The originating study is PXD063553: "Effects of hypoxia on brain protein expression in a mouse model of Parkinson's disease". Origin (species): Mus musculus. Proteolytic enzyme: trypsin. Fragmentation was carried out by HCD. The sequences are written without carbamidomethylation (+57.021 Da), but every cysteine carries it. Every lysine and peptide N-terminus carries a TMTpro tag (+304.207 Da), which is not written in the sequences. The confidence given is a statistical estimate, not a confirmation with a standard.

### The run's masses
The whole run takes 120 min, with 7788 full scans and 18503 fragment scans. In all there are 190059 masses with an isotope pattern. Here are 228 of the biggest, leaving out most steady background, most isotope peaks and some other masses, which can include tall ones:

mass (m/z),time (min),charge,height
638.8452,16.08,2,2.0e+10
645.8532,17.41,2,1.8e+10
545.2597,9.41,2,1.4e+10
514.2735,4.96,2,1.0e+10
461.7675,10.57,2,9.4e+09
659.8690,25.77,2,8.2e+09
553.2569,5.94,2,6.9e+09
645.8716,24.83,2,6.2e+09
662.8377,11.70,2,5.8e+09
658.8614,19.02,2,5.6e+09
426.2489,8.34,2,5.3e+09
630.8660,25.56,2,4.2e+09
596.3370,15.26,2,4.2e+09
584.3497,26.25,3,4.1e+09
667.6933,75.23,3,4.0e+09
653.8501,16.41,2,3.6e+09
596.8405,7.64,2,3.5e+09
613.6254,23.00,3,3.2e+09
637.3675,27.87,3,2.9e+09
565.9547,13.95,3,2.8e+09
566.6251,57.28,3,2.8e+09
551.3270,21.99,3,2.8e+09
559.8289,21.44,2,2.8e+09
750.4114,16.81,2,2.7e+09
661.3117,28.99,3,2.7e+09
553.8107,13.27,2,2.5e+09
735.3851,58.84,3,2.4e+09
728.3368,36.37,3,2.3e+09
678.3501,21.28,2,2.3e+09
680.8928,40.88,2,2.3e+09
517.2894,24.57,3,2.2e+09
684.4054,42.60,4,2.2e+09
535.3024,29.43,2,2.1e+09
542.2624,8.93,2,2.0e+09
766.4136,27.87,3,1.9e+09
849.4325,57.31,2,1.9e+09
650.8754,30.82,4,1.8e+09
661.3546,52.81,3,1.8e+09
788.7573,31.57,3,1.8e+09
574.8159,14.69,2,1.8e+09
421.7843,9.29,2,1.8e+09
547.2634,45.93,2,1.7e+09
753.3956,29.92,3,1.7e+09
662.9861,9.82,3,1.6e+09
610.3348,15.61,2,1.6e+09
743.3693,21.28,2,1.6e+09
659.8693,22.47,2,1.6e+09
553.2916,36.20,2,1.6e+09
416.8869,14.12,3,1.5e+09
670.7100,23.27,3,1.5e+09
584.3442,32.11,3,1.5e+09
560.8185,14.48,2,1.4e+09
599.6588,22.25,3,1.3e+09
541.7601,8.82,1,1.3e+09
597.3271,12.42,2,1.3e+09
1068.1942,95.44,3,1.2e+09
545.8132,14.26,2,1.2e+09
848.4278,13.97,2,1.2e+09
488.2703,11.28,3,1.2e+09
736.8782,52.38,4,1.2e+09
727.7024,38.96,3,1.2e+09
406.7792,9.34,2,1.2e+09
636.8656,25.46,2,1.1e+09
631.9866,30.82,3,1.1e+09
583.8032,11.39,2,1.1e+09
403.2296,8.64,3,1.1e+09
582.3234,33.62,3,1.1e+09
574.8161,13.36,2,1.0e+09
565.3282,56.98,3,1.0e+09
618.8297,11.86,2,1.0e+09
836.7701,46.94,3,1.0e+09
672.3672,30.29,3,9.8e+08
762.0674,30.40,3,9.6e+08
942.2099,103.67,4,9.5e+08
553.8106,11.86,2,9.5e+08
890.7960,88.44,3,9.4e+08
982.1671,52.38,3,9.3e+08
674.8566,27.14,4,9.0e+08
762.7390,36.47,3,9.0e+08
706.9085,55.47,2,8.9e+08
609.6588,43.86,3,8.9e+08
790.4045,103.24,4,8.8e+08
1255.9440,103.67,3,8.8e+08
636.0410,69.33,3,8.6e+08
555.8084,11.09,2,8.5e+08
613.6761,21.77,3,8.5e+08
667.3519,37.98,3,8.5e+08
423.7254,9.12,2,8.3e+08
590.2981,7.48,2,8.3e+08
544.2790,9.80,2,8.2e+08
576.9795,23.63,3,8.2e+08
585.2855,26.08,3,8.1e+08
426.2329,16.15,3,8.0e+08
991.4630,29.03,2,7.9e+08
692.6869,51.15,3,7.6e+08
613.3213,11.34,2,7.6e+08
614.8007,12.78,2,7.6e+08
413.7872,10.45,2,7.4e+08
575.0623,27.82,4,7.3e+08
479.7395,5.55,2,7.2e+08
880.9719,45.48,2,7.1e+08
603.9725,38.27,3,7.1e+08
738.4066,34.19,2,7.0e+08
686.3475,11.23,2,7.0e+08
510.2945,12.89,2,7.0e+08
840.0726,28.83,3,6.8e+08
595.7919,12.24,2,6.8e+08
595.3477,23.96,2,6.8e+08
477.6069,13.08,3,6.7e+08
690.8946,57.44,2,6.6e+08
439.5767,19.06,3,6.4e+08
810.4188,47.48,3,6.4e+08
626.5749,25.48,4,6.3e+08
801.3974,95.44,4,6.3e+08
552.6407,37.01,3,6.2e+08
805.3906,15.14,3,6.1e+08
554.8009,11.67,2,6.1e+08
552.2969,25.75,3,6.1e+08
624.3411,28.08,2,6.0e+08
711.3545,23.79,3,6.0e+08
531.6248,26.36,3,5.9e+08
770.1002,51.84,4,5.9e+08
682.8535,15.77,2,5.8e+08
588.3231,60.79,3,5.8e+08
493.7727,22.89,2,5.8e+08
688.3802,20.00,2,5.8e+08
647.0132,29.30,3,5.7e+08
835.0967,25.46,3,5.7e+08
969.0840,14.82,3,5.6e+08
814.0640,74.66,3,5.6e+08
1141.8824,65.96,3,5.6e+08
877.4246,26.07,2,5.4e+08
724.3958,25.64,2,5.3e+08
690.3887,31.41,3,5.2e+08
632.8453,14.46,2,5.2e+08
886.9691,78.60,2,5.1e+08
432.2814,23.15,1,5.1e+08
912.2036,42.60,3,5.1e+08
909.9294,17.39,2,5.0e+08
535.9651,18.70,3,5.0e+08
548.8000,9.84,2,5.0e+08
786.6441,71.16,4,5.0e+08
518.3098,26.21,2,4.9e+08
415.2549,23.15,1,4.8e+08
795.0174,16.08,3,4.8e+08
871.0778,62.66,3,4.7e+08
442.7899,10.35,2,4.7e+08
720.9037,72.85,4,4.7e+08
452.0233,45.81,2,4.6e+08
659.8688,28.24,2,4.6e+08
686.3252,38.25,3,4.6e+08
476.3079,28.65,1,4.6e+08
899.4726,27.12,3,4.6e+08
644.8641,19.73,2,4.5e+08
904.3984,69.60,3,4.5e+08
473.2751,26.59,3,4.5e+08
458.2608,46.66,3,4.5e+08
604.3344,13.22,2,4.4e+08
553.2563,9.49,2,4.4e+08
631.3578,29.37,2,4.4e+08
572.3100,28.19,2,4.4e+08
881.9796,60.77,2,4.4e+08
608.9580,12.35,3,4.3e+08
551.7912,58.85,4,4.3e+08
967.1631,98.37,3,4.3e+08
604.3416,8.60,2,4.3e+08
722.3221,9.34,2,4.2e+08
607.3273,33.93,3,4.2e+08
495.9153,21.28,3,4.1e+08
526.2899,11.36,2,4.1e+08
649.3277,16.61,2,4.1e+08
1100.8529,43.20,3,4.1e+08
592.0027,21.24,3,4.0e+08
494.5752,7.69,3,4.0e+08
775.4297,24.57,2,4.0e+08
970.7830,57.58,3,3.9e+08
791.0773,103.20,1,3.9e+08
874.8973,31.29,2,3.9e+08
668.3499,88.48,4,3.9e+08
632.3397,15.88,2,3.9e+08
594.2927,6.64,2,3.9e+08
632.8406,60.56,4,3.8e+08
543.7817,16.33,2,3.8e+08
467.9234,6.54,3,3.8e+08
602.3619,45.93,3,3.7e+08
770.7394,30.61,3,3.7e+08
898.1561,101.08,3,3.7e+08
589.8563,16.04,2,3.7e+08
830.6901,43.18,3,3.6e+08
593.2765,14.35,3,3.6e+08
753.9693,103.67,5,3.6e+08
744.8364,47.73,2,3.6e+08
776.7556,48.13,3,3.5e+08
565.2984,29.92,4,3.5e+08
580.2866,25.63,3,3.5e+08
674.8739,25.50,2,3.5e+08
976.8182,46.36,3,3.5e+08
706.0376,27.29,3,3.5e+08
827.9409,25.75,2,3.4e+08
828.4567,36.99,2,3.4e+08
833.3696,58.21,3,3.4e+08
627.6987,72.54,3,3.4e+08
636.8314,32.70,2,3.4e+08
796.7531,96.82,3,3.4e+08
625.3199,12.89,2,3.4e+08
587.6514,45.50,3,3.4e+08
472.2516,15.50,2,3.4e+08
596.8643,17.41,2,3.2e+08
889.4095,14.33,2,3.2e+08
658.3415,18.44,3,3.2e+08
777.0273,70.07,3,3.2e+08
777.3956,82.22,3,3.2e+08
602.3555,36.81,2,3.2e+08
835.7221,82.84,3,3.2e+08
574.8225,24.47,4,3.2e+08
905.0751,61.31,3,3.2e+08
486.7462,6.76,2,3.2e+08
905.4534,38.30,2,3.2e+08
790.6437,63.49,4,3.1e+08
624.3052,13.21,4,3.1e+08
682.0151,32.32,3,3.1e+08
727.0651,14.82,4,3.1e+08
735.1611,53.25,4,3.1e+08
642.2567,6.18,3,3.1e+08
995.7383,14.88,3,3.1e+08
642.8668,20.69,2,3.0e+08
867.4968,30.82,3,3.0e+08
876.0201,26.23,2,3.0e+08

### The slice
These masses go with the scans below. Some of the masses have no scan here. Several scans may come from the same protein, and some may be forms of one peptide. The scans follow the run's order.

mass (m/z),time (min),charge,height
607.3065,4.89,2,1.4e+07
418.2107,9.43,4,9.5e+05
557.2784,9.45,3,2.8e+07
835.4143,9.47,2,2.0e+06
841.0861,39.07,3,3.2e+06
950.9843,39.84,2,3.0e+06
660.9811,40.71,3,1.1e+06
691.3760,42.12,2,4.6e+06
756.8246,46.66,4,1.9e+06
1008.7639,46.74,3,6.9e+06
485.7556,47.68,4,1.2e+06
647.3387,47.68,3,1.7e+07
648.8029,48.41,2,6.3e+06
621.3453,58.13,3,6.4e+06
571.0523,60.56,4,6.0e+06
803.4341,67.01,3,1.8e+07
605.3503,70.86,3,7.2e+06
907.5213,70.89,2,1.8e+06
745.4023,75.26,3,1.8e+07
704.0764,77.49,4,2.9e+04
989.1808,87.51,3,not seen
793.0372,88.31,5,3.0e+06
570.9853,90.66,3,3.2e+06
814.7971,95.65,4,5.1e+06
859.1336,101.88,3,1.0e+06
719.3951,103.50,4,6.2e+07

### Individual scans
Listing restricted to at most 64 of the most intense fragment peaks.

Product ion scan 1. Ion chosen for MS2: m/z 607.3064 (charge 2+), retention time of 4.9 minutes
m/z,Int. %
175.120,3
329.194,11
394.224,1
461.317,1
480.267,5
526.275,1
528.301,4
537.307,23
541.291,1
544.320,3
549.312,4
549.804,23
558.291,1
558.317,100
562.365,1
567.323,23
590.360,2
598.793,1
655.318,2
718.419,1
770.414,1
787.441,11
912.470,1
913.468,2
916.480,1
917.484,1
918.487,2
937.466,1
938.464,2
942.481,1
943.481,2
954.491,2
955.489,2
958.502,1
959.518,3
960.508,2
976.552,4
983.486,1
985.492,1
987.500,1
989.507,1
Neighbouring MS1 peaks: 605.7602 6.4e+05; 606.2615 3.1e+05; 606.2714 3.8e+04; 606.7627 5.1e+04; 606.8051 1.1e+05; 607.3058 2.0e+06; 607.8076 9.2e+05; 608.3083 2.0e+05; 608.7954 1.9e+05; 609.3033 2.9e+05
Suggested sequence: REQS(+79.97)PGR
Chance of being right: 0.98
Assignments: 175.120: y1; 329.194: y3; 394.224: b4-H3PO4++; 461.317: b1; 526.275: y5-H3PO4; 558.317: prec-H3PO4++; 562.365: a2; 590.360: b2; 598.793: prec-NH3++; 655.318: y6-H3PO4; 718.419: b3; 787.441: b4-H3PO4

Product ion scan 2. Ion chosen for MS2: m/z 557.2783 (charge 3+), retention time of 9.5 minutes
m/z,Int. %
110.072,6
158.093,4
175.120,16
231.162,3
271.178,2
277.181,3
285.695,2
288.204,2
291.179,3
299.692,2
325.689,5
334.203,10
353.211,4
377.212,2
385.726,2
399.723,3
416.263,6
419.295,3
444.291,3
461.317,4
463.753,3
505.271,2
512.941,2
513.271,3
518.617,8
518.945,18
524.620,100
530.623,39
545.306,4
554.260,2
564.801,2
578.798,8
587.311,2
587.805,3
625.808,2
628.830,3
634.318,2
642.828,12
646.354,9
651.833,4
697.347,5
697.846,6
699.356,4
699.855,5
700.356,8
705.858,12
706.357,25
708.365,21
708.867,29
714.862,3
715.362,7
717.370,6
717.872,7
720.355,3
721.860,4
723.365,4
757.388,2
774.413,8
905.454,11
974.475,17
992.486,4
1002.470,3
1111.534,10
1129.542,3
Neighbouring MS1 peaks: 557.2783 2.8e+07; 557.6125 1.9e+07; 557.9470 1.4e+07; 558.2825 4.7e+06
Suggested sequence: RHS(+79.97)MQTEQIR
Chance of being right: 0.99
Assignments: 110.072: immonium H; 158.093: y1-NH3; 175.120: y1; 231.162: b1++; 271.178: y2-NH3; 288.204: y2; 291.179: b2-NH3++; 299.692: b2++; 334.203: b3-H3PO4++; 399.723: b4-H3PO4++; 416.263: y3; 461.317: b1; 463.753: b5-H3PO4++; 524.620: prec-H3PO4+++; 545.306: y4; 554.260: b6-H2O++; 578.798: b7-H3PO4++; 642.828: b8-H3PO4++; 646.354: y5; 757.388: y6-NH3; 774.413: y6; 905.454: y7; 974.475: y8-H3PO4; 1111.534: y9-H3PO4

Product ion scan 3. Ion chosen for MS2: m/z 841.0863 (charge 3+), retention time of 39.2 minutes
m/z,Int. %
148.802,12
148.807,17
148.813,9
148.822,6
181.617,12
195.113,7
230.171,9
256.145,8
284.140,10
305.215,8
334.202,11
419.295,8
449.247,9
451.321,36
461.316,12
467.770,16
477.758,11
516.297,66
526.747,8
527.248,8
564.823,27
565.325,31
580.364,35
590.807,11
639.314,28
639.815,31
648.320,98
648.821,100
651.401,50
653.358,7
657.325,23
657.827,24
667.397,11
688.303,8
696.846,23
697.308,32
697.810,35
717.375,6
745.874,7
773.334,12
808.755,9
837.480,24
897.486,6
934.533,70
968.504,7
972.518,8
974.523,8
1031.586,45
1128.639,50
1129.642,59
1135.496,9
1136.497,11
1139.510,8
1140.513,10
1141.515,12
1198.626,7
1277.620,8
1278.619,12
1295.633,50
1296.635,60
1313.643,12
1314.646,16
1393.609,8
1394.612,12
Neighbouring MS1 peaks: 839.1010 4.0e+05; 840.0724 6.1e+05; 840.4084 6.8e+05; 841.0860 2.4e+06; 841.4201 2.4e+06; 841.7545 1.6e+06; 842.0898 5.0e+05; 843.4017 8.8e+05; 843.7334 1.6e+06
Suggested sequence: RHS(+79.97)TEGPEDPPPWAEK
Chance of being right: 0.98
Assignments: 195.113: PP internal; 256.145: PW-CO internal; 284.140: PW internal; 305.215: intact tag; 334.202: b3-H3PO4++; 449.247: b5-H3PO4++; 451.321: y1; 461.316: b1; 467.770: y5++; 477.758: b6-H3PO4++; 516.297: y6++; 526.747: b6++; 527.248: b6++ M+1; 564.823: y7++; 565.325: y7++ M+1; 580.364: y2; 590.807: b8-H3PO4++; 648.320: b9-H3PO4++; 648.821: b9-H3PO4++ M+1; 651.401: y3; 667.397: b3-H3PO4; 688.303: b9-H2O++; 696.846: b10-H3PO4++; 697.308: b9++; 697.810: b9++ M+1; 837.480: y4; 897.486: b5-H3PO4; 934.533: y5; 1031.586: y6; 1128.639: y7; 1129.642: y7 M+1; 1295.633: b9-H3PO4; 1296.635: b9-H3PO4 M+1; 1393.609: b9; 1394.612: b9 M+1

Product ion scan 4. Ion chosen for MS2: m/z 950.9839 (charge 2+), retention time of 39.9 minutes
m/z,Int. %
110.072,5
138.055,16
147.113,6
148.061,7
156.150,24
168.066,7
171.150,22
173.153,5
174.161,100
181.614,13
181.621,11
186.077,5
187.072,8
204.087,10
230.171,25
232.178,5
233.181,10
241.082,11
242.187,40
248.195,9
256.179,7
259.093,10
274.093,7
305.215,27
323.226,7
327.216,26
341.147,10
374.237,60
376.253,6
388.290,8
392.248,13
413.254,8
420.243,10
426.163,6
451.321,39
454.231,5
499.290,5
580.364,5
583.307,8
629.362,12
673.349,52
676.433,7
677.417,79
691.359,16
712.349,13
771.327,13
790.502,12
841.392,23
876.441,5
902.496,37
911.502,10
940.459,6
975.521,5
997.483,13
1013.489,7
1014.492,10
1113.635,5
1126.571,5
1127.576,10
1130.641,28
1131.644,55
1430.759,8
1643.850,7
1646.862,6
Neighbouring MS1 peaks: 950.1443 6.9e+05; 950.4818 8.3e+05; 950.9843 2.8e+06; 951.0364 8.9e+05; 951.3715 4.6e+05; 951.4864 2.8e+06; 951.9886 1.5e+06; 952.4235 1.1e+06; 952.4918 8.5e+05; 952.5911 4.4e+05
Suggested sequence: SPS(+79.97)DPGGELPEK
Chance of being right: 0.75
Not ruled out: S(+79.97)PSDPGGELPEK 0.20
Assignments, taking the likeliest candidate: 305.215: intact tag; 341.147: PGGE internal; 392.248: b1; 451.321: y1; 454.231: PGGEL internal; 580.364: y2; 673.349: b4-H3PO4; 677.417: y3; 771.327: b4; 790.502: y4; 1013.489: b8-H3PO4; 1126.571: b9-H3PO4; 1130.641: y8

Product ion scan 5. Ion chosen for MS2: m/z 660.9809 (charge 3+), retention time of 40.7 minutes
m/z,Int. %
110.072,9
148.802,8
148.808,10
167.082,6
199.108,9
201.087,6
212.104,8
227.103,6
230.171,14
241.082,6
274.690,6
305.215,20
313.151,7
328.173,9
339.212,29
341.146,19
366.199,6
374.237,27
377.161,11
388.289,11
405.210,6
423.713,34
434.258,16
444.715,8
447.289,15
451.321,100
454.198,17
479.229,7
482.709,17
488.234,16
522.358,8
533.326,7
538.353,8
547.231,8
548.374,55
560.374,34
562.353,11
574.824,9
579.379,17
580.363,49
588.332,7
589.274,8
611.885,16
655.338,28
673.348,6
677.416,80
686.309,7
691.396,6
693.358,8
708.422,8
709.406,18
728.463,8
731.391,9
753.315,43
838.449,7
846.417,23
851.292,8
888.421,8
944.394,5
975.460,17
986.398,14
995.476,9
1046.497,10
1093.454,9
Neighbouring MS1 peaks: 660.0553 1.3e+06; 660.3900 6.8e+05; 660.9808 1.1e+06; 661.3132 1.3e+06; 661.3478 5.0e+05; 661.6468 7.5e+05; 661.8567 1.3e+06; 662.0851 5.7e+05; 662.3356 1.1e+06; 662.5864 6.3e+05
Suggested sequence: S(+79.97)PS(+79.97)DPGGELPEK
Chance of being right: 0.90
Assignments: 212.104: PGG internal; 305.215: intact tag; 339.212: y3++; 341.146: PGGE internal; 451.321: y1; 562.353: y2-H2O; 580.363: y2; 677.416: y3; 753.315: b4-H3PO4; 851.292: b4; 1093.454: b8-H3PO4

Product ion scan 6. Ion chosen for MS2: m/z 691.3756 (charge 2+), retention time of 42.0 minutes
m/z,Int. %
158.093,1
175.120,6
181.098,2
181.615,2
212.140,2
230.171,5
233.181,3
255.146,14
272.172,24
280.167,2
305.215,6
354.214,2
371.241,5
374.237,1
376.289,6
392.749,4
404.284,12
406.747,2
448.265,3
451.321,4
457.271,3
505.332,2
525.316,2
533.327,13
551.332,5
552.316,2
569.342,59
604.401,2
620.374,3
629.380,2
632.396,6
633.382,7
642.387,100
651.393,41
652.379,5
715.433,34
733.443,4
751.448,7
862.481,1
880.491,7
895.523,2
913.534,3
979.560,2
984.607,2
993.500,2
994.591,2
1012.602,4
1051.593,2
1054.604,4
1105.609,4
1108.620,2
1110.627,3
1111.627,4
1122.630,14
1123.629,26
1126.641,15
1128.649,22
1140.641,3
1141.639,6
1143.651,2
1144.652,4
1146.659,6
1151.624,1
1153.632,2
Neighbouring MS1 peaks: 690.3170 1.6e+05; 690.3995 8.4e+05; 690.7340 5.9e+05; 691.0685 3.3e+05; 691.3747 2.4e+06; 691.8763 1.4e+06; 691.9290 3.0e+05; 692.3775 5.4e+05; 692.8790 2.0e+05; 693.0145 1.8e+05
Suggested sequence: VEVT(+79.97)PTVPR
Chance of being right: 0.99
Assignments: 158.093: y1-NH3; 175.120: y1; 255.146: y2-NH3; 272.172: y2; 305.215: intact tag; 354.214: y3-NH3; 371.241: y3; 376.289: a1; 404.284: b1; 505.332: a2; 533.327: b2; 551.332: y5-H2O; 552.316: y5-NH3; 569.342: y5; 604.401: a3; 632.396: b3; 642.387: prec-H3PO4++; 652.379: y6-H3PO4; 715.433: b4-H3PO4; 751.448: y7-H3PO4; 880.491: y8-H3PO4; 913.534: b6-H3PO4; 993.500: b6-H2O; 1012.602: b7-H3PO4

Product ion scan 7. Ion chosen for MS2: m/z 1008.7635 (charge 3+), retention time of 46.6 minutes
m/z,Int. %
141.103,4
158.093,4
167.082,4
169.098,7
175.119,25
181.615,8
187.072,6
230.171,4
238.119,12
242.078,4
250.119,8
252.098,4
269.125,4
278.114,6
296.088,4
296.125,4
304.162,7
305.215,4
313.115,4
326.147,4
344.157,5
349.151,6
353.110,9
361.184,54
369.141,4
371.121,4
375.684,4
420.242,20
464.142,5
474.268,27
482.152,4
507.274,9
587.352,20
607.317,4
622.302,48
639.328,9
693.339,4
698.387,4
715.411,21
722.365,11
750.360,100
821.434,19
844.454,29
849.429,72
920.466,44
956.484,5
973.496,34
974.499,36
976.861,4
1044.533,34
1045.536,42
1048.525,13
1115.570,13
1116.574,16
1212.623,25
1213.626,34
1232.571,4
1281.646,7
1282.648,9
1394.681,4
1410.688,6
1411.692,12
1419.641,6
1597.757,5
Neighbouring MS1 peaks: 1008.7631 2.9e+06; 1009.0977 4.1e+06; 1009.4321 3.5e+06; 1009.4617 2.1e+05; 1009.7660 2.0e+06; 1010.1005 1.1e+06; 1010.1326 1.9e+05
Suggested sequence: DSDQVAQS(+79.97)DGEES(+79.97)PAAEEQLLGER
Chance of being right: 0.99
Assignments: 141.103: PA-CO internal; 158.093: y1-NH3; 169.098: PA internal; 175.119: y1; 187.072: GE internal; 304.162: y2; 305.215: intact tag; 344.157: y3-NH3; 361.184: y3; 420.242: b1; 474.268: y4; 507.274: b2; 587.352: y5; 622.302: b3; 698.387: y6-NH3; 715.411: y6; 722.365: a4; 750.360: b4; 821.434: a5; 844.454: y7; 849.429: b5; 920.466: b6; 973.496: y8; 974.499: y8 M+1; 1044.533: y9; 1045.536: y9 M+1; 1048.525: b7; 1115.570: y10; 1116.574: y10 M+1; 1212.623: y11; 1213.626: y11 M+1; 1232.571: b9-H3PO4; 1281.646: y12-H3PO4; 1282.648: y12-H3PO4 M+1; 1410.688: y13-H3PO4

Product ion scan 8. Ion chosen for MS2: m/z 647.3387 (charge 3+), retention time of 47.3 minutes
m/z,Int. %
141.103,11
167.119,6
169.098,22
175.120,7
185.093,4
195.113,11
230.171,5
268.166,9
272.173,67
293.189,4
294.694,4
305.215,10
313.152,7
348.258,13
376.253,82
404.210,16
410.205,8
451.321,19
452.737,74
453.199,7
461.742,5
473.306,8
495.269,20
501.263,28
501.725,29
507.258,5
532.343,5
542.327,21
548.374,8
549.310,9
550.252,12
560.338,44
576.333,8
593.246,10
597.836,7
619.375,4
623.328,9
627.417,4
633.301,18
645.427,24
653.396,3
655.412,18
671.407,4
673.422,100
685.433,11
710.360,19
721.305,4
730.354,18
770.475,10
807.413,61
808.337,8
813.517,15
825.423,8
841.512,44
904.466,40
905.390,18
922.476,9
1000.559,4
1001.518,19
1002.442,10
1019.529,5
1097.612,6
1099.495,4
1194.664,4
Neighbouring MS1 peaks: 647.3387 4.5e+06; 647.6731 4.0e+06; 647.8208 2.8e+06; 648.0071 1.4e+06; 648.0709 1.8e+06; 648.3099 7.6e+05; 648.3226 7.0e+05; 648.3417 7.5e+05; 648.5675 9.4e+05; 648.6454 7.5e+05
Suggested sequence: APSLPAPPPSGAPGS(+79.97)PR
Chance of being right: 0.99
Assignments: 141.103: PA-CO internal; 167.119: PP-CO internal; 169.098: PA internal; 175.120: y1; 185.093: PS internal; 195.113: PP internal; 272.173: y2; 305.215: intact tag; 313.152: PSGA internal; 348.258: a1; 376.253: b1; 404.210: y9-H3PO4++; 410.205: PPSGA internal; 452.737: y10-H3PO4++; 453.199: y9++; 473.306: b2; 495.269: y5-H3PO4; 501.263: y11-H3PO4++; 501.725: y10++; 507.258: PPPSGA internal; 532.343: a3; 542.327: b3-H2O; 550.252: y11++; 560.338: b3; 593.246: y5; 623.328: y7-H3PO4; 645.427: a4; 655.412: b4-H2O; 673.422: b4; 710.360: y8-H3PO4; 721.305: y7; 770.475: b5; 807.413: y9-H3PO4; 808.337: y8; 813.517: a6; 841.512: b6; 904.466: y10-H3PO4; 905.390: y9; 1001.518: y11-H3PO4; 1002.442: y10; 1099.495: y11

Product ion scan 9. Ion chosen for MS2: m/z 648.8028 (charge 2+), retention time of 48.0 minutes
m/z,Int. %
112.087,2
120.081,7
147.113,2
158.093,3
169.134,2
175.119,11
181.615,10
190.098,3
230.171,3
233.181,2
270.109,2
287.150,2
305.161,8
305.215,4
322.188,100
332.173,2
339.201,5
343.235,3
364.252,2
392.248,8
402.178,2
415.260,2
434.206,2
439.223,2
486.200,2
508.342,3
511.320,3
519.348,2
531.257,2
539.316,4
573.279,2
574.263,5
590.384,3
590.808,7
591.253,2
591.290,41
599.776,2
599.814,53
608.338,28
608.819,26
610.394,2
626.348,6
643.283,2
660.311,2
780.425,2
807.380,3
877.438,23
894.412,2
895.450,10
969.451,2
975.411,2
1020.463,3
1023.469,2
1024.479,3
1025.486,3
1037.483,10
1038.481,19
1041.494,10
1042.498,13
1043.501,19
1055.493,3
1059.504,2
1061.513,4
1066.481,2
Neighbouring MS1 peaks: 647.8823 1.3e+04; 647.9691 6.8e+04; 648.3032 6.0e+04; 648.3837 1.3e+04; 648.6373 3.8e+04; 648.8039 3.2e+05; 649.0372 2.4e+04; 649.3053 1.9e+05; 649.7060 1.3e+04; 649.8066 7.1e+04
Suggested sequence: SFS(+79.97)PGDFR
Chance of being right: 0.99
Assignments: 112.087: immonium R-NH3; 120.081: immonium F; 158.093: y1-NH3; 175.119: y1; 270.109: PGD internal; 305.161: y2-NH3; 305.215: intact tag; 322.188: y2; 364.252: a1; 392.248: b1; 511.320: a2; 539.316: b2; 573.279: y5-H2O; 574.263: y5-NH3; 591.290: y5; 599.814: prec-H3PO4++; 608.338: b3-H3PO4; 660.311: y6-H3PO4; 807.380: y7-H3PO4; 877.438: b6-H3PO4; 975.411: b6

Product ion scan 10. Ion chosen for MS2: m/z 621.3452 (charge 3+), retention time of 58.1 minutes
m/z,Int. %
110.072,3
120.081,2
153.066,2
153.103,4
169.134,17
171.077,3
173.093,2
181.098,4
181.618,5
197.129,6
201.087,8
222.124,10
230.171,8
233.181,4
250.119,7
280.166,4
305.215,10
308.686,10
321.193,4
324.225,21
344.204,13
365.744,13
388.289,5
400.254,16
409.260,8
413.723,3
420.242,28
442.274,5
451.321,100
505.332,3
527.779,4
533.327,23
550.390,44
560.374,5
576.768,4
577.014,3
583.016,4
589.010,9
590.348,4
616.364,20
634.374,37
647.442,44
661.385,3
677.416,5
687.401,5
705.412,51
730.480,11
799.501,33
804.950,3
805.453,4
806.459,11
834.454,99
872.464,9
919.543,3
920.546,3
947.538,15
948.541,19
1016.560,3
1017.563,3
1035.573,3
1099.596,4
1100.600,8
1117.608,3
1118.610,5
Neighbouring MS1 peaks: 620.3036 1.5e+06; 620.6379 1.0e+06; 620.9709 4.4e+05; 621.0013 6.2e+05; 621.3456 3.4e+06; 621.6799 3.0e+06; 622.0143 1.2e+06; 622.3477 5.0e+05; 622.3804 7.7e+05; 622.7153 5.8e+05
Suggested sequence: DITAELST(+79.97)PVK
Chance of being right: 0.95
Assignments: 169.134: PV-CO internal; 173.093: TA internal; 197.129: PV internal; 201.087: AE internal; 305.215: intact tag; 324.225: y3++; 365.744: y4-H3PO4++; 409.260: y5-H3PO4++; 420.242: b1; 451.321: y1; 505.332: a2; 533.327: b2; 550.390: y2; 616.364: b3-H2O; 634.374: b3; 647.442: y3; 677.416: a4; 687.401: b4-H2O; 705.412: b4; 730.480: y4-H3PO4; 806.459: a5; 834.454: b5; 919.543: a6; 920.546: a6 M+1; 947.538: b6; 1016.560: b7-H2O; 1017.563: b7-H2O M+1; 1117.608: b8-H3PO4

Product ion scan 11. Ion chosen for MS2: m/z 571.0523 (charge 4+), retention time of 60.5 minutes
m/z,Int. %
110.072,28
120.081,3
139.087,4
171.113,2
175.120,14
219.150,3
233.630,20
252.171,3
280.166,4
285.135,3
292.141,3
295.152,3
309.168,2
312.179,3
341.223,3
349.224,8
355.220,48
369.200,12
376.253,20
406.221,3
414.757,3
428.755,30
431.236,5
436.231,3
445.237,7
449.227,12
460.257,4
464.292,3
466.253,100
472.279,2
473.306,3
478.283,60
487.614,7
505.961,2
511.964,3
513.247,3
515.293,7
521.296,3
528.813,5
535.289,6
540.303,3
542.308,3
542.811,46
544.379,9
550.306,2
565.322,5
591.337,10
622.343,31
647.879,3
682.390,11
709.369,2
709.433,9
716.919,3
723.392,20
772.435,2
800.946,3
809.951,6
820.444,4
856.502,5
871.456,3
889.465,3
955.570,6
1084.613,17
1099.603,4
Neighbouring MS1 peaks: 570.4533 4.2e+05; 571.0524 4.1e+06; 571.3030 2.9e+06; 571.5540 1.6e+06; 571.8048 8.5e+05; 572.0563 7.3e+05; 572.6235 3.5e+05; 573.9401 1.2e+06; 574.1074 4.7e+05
Suggested sequence: APVHFVEPLS(+79.97)PTGVPGHR
Chance of being right: 0.99
Assignments: 110.072: immonium H; 120.081: immonium F; 175.120: y1; 233.630: y4++; 285.135: HF internal; 292.141: PGH internal; 295.152: y2-NH3; 312.179: y2; 355.220: b4++; 369.200: y3; 376.253: b1; 428.755: b5++; 445.237: y9-H3PO4++; 449.227: y4-NH3; 466.253: y4; 473.306: b2; 513.247: HFVE internal; 542.811: b7++; 544.379: a3; 550.306: y11-H3PO4++; 565.322: y5; 591.337: b8++; 622.343: y6; 647.879: b9++; 682.390: b10-H3PO4++; 709.369: PVHFVE internal; 709.433: b4; 723.392: y7; 809.951: b13-H3PO4++; 820.444: y8; 856.502: b5; 889.465: y9-H3PO4; 955.570: b6; 1084.613: b7; 1099.603: y11-H3PO4

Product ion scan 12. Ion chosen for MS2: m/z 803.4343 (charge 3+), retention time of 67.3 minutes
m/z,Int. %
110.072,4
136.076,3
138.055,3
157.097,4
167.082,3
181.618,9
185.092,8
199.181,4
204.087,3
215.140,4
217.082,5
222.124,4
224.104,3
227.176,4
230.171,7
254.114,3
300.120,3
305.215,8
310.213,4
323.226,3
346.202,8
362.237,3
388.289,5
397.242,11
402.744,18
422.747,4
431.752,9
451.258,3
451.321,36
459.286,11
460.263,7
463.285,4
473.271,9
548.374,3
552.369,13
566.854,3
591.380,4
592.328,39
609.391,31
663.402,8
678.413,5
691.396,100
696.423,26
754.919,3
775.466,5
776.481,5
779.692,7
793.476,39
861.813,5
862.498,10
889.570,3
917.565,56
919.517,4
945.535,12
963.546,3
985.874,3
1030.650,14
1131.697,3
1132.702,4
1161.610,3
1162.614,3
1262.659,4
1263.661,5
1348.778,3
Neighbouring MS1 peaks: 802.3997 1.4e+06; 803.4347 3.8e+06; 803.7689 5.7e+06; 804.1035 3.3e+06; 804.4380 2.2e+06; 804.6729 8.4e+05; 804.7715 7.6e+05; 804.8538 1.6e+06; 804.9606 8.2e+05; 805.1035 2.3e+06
Suggested sequence: GTEVIIITTDTS(+79.97)PSGTK
Chance of being right: 0.98
Assignments: 157.097: PS-CO internal; 167.082: PS-H2O internal; 185.092: PS internal; 199.181: II-CO internal; 215.140: IT internal; 217.082: TD internal; 227.176: II internal; 305.215: intact tag; 362.237: b1; 397.242: y5++; 431.752: y6-H3PO4++; 451.321: y1; 463.285: b2; 552.369: y2; 591.380: y3-H2O; 592.328: b3; 609.391: y3; 663.402: a4; 678.413: y4-H2O; 691.396: b4; 696.423: y4; 775.466: y5-H2O; 793.476: y5; 862.498: y6-H3PO4; 889.570: a6; 917.565: b6; 963.546: y7-H3PO4; 1030.650: b7; 1131.697: b8; 1132.702: b8 M+1

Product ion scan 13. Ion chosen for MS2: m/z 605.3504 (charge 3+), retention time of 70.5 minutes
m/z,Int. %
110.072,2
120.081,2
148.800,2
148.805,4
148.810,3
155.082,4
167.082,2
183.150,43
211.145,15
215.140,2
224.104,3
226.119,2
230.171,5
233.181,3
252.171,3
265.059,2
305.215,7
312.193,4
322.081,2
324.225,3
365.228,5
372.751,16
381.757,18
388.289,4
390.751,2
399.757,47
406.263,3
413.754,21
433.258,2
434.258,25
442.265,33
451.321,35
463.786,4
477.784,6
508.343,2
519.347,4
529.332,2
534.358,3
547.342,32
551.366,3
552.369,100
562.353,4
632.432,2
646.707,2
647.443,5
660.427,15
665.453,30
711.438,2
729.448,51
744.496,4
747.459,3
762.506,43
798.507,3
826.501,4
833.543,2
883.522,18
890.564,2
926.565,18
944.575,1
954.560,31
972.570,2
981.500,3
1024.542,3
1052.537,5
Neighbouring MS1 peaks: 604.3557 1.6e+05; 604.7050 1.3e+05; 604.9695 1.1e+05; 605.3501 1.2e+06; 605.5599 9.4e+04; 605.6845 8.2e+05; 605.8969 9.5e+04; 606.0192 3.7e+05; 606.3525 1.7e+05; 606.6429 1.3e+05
Suggested sequence: ELLS(+79.97)PGAPLTK
Chance of being right: 0.99
Assignments: 155.082: PG internal; 183.150: PL-CO internal; 211.145: PL internal; 215.140: LT internal; 226.119: PGA internal; 265.059: S(+79.97)P internal; 305.215: intact tag; 312.193: PLT internal; 322.081: S(+79.97)PG internal; 324.225: y3-H2O++; 372.751: y4-H2O++; 381.757: y4++; 406.263: a1; 434.258: b1; 451.321: y1; 519.347: a2; 529.332: b2-H2O; 534.358: y2-H2O; 547.342: b2; 552.369: y2; 632.432: a3; 647.443: y3-H2O; 660.427: b3; 665.453: y3; 729.448: b4-H3PO4; 744.496: y4-H2O; 762.506: y4; 826.501: b5-H3PO4; 833.543: y5; 883.522: b6-H3PO4; 890.564: y6; 954.560: b7-H3PO4; 981.500: b6; 1024.542: a7; 1052.537: b7

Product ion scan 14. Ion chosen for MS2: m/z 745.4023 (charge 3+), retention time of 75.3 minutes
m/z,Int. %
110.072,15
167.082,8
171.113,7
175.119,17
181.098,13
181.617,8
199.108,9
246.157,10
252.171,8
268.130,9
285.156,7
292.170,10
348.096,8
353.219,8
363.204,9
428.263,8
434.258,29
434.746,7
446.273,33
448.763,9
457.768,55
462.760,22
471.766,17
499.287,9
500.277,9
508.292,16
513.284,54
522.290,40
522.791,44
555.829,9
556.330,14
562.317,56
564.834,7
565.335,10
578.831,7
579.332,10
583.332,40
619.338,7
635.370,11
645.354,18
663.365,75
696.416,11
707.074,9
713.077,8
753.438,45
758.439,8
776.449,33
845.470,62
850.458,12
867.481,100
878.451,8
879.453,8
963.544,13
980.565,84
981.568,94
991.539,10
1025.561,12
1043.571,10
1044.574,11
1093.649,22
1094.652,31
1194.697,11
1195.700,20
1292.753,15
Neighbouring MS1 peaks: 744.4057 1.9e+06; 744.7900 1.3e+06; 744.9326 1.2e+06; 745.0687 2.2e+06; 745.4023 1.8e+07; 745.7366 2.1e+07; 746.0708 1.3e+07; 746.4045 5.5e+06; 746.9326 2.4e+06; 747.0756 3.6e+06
Suggested sequence: EQTLS(+79.97)PTIINGLHSIAR
Chance of being right: 0.99
Assignments: 110.072: immonium H; 171.113: GL internal; 175.119: y1; 181.098: PT-H2O internal; 199.108: PT internal; 246.157: y2; 285.156: ING internal; 292.170: y5++; 428.263: y4-H2O; 434.258: b1; 446.273: y4; 562.317: b2; 583.332: y5; 635.370: a3; 645.354: b3-H2O; 663.365: b3; 696.416: y6; 753.438: y7; 758.439: b4-H2O; 776.449: b4; 845.470: b5-H3PO4; 850.458: y8-NH3; 867.481: y8; 963.544: y9-NH3; 980.565: y9; 981.568: y9 M+1; 1043.571: b7-H3PO4; 1044.574: b7-H3PO4 M+1; 1093.649: y10; 1194.697: y11

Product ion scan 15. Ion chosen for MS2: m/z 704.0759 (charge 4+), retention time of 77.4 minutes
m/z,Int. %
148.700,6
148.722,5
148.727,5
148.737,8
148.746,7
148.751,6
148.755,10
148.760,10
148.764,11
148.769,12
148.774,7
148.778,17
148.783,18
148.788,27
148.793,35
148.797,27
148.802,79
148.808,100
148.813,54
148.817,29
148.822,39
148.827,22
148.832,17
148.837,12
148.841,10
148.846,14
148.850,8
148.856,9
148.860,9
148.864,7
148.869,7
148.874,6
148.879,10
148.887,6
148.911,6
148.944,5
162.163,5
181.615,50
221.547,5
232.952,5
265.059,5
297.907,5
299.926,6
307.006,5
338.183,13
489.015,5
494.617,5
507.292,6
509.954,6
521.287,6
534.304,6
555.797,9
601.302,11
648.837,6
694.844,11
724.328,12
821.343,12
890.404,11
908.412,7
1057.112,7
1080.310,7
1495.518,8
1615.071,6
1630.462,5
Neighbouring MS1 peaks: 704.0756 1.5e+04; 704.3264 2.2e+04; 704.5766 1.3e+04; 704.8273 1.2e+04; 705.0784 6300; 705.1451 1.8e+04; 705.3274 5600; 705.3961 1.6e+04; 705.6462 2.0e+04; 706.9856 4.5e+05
Suggested sequence: VLGHSDQCWMPPLPS(+79.97)PSSDYR
Chance of being right: 0.85
Assignments: 338.183: y2; 521.287: b7++; 601.302: b8++; 724.328: y6; 890.404: y8-H3PO4

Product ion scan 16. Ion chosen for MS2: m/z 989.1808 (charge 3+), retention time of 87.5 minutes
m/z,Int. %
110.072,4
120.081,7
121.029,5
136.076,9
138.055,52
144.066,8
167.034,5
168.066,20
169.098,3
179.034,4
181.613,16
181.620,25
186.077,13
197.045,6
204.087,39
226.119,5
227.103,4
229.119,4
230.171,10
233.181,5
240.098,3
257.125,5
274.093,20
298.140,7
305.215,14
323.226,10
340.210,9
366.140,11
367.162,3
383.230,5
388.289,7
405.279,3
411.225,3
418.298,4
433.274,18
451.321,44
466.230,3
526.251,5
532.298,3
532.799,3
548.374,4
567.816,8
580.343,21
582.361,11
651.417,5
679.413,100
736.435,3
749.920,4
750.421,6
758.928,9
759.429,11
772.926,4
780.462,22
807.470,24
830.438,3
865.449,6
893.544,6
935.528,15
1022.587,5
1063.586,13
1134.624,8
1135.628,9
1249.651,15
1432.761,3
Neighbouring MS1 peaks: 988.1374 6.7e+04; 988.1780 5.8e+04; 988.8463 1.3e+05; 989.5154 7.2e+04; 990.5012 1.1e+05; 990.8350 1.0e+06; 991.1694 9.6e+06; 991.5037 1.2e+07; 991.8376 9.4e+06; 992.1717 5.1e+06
Suggested sequence: QFVQQQADLS(+79.97)IDSVELTPMK
Chance of being right: 0.90
Not ruled out: QFVQQQADLSIDS(+79.97)VELTPMK 0.05
Assignments, taking the likeliest candidate: 120.081: immonium F; 229.119: DL internal; 257.125: QQ internal; 305.215: intact tag; 340.210: y3++; 405.279: a1; 433.274: b1; 451.321: y1; 580.343: b2; 582.361: y2; 651.417: a3; 679.413: b3; 780.462: y4; 807.470: b4; 893.544: y5; 935.528: b5; 1022.587: y6; 1063.586: b6; 1134.624: b7; 1135.628: b7 M+1; 1249.651: b8

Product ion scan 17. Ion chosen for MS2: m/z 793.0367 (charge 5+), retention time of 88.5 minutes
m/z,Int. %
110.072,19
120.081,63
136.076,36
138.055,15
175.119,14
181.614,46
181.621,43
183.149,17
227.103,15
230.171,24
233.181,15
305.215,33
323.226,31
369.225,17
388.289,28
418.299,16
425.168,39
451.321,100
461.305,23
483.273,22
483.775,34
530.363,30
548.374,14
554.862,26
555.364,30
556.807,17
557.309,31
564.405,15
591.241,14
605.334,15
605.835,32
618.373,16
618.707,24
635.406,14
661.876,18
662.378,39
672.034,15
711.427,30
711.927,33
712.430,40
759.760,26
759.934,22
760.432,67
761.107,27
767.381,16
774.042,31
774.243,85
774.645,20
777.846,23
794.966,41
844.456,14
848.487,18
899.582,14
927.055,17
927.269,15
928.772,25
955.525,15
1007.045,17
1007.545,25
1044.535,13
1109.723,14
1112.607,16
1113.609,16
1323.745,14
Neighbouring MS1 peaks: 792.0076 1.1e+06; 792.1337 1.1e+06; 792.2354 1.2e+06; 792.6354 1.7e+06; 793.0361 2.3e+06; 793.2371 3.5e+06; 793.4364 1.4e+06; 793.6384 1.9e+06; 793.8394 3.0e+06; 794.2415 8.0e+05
Suggested sequence: RDIFEFPLPKPPDDPS(+79.97)PSEPLPKPPR
Chance of being right: 0.85
Assignments: 120.081: immonium F; 175.119: y1; 305.215: intact tag; 369.225: y3; 483.273: b5++; 554.862: y7++; 555.364: y7++ M+1; 556.807: b6++; 605.334: b7++; 661.876: b8++; 711.427: y10++; 711.927: y10++ M+1; 712.430: y10++ M+2; 1112.607: b6; 1113.609: b6 M+1

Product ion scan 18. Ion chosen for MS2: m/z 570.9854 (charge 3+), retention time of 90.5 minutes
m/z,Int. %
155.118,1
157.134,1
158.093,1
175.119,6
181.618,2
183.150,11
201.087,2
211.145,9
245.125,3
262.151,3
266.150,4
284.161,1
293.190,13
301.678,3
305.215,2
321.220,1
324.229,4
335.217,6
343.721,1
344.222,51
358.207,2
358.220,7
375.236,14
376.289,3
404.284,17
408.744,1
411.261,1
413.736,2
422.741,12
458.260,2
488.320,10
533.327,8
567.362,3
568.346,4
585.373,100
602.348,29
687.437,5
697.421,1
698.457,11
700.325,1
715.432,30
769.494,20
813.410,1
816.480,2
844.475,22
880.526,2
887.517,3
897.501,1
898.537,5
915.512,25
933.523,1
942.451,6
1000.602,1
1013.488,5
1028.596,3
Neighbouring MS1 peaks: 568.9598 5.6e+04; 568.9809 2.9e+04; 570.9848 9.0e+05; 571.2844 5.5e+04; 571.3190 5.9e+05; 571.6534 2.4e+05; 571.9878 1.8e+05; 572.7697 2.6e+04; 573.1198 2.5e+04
Suggested sequence: VES(+79.97)LEALPILSR
Chance of being right: 0.99
Assignments: 158.093: y1-NH3; 175.119: y1; 183.150: LP-CO internal; 201.087: EA internal; 211.145: LP internal; 245.125: y2-NH3; 262.151: y2; 293.190: y5++; 305.215: intact tag; 324.229: LPI internal; 358.207: y3-NH3; 375.236: y3; 376.289: a1; 404.284: b1; 411.261: PILS internal; 488.320: y4; 533.327: b2; 567.362: y5-H2O; 568.346: y5-NH3; 585.373: y5; 602.348: b3-H3PO4; 698.457: y6; 700.325: b3; 715.432: b4-H3PO4; 769.494: y7; 813.410: b4; 844.475: b5-H3PO4; 880.526: y8-H2O; 898.537: y8; 915.512: b6-H3PO4; 942.451: b5; 1013.488: b6; 1028.596: b7-H3PO4

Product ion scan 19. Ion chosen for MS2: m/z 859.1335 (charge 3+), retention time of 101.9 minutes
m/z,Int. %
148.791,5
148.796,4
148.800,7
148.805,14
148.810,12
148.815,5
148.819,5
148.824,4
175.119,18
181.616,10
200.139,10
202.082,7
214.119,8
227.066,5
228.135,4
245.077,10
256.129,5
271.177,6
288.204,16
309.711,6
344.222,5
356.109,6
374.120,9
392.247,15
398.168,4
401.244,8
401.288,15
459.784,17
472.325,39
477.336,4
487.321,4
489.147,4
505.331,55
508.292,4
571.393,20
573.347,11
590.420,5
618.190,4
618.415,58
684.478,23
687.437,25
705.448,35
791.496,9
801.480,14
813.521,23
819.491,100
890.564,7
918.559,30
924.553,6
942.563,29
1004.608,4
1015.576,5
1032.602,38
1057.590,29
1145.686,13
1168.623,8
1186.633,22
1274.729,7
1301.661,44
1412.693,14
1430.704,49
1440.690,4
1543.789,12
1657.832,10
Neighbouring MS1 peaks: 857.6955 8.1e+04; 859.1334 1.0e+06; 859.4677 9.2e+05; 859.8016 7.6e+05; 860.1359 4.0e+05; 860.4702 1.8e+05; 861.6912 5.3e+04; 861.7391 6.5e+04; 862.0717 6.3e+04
Suggested sequence: SLLSNVNIEDEDEELVAIIR
Chance of being right: 0.99
Assignments: 175.119: y1; 200.139: NI-CO internal; 202.082: SN internal; 214.119: NV internal; 227.066: ED-H2O internal; 228.135: NI internal; 245.077: ED internal; 271.177: y2-NH3; 288.204: y2; 356.109: EDE-H2O internal; 374.120: EDE internal; 392.247: b1; 401.288: y3; 472.325: y4; 477.336: a2; 487.321: b2-H2O; 489.147: EDED internal; 505.331: b2; 571.393: y5; 590.420: a3; 618.415: b3; 684.478: y6; 687.437: b4-H2O; 705.448: b4; 791.496: a5; 801.480: b5-H2O; 813.521: y7; 819.491: b5; 890.564: a6; 918.559: b6; 924.553: y8-H2O; 942.563: y8; 1004.608: a7; 1015.576: b7-NH3; 1032.602: b7; 1057.590: y9; 1145.686: b8; 1168.623: y10-H2O; 1186.633: y10; 1274.729: b9; 1301.661: y11; 1412.693: y12-H2O; 1430.704: y12; 1543.789: y13; 1657.832: y14

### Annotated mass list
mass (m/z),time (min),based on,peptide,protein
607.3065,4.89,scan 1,REQS(+79.97)PGR,Camsap1
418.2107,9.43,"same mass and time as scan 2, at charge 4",RHS(+79.97)MQTEQIR,Ankrd34a
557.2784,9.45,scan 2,RHS(+79.97)MQTEQIR,Ankrd34a
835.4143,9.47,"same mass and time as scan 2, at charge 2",RHS(+79.97)MQTEQIR,Ankrd34a
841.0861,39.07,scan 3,RHS(+79.97)TEGPEDPPPWAEK,Ankrd34a
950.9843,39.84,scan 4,SPS(+79.97)DPGGELPEK (site uncertain),Camsap1
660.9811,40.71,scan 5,S(+79.97)PS(+79.97)DPGGELPEK,Camsap1
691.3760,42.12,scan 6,VEVT(+79.97)PTVPR,Hycc2
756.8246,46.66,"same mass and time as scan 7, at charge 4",DSDQVAQS(+79.97)DGEES(+79.97)PAAEEQLLGER,Sec31a
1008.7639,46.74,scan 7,DSDQVAQS(+79.97)DGEES(+79.97)PAAEEQLLGER,Sec31a
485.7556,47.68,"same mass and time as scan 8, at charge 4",APSLPAPPPSGAPGS(+79.97)PR,Ankrd34a
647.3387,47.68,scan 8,APSLPAPPPSGAPGS(+79.97)PR,Ankrd34a
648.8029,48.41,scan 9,SFS(+79.97)PGDFR,Aftph
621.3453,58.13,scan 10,DITAELST(+79.97)PVK,Aftph
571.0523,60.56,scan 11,APVHFVEPLS(+79.97)PTGVPGHR,Camsap1
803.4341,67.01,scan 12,GTEVIIITTDTS(+79.97)PSGTK,Ankrd34a
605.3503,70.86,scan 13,ELLS(+79.97)PGAPLTK,Hycc2
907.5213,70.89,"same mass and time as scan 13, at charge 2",ELLS(+79.97)PGAPLTK,Hycc2
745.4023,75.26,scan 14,EQTLS(+79.97)PTIINGLHSIAR,Sec31a
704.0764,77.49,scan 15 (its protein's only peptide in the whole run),VLGHSDQCWMPPLPS(+79.97)PSSDYR,Pcdh18 (rests on one peptide)
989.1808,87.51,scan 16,QFVQQQADLS(+79.97)IDSVELTPMK (site uncertain),Hycc2
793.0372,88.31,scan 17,RDIFEFPLPKPPDDPS(+79.97)PSEPLPKPPR,Ankrd34a
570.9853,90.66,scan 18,VES(+79.97)LEALPILSR,Camsap1
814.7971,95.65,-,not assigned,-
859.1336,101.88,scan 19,SLLSNVNIEDEDEELVAIIR,Camsap1
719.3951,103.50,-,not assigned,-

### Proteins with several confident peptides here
- Scans 1, 4, 5, 11, 18 and 19: 5 peptides of Calmodulin-regulated spectrin-associated protein 1 (Camsap1, A2AHC3). These scans cover residues 527-546, 855-861, 1060-1077, 1133-1144 and 1405-1416 of its 1581 residues.
- Scans 2, 3, 8, 12 and 17: 5 peptides of Ankyrin repeat domain 34A (Ankrd34a, B2RW11). These scans cover residues 138-154, 210-235, 288-303, 446-462 and 470-479 of its 495 residues.
- Scans 6, 13 and 16: 3 peptides of Hyccin 2 (Hycc2, Q8C729). These scans cover residues 303-311, 407-426 and 505-515 of its 530 residues.
- Scans 7 and 14: 2 peptides of Protein transport protein Sec31A (Sec31a, Q3UPL0). These scans cover residues 519-542 and 1169-1185 of its 1230 residues.
- Scans 9 and 10: 2 peptides of Aftiphilin (Aftph, Q80WT5). These scans cover residues 91-101 and 149-156 of its 931 residues.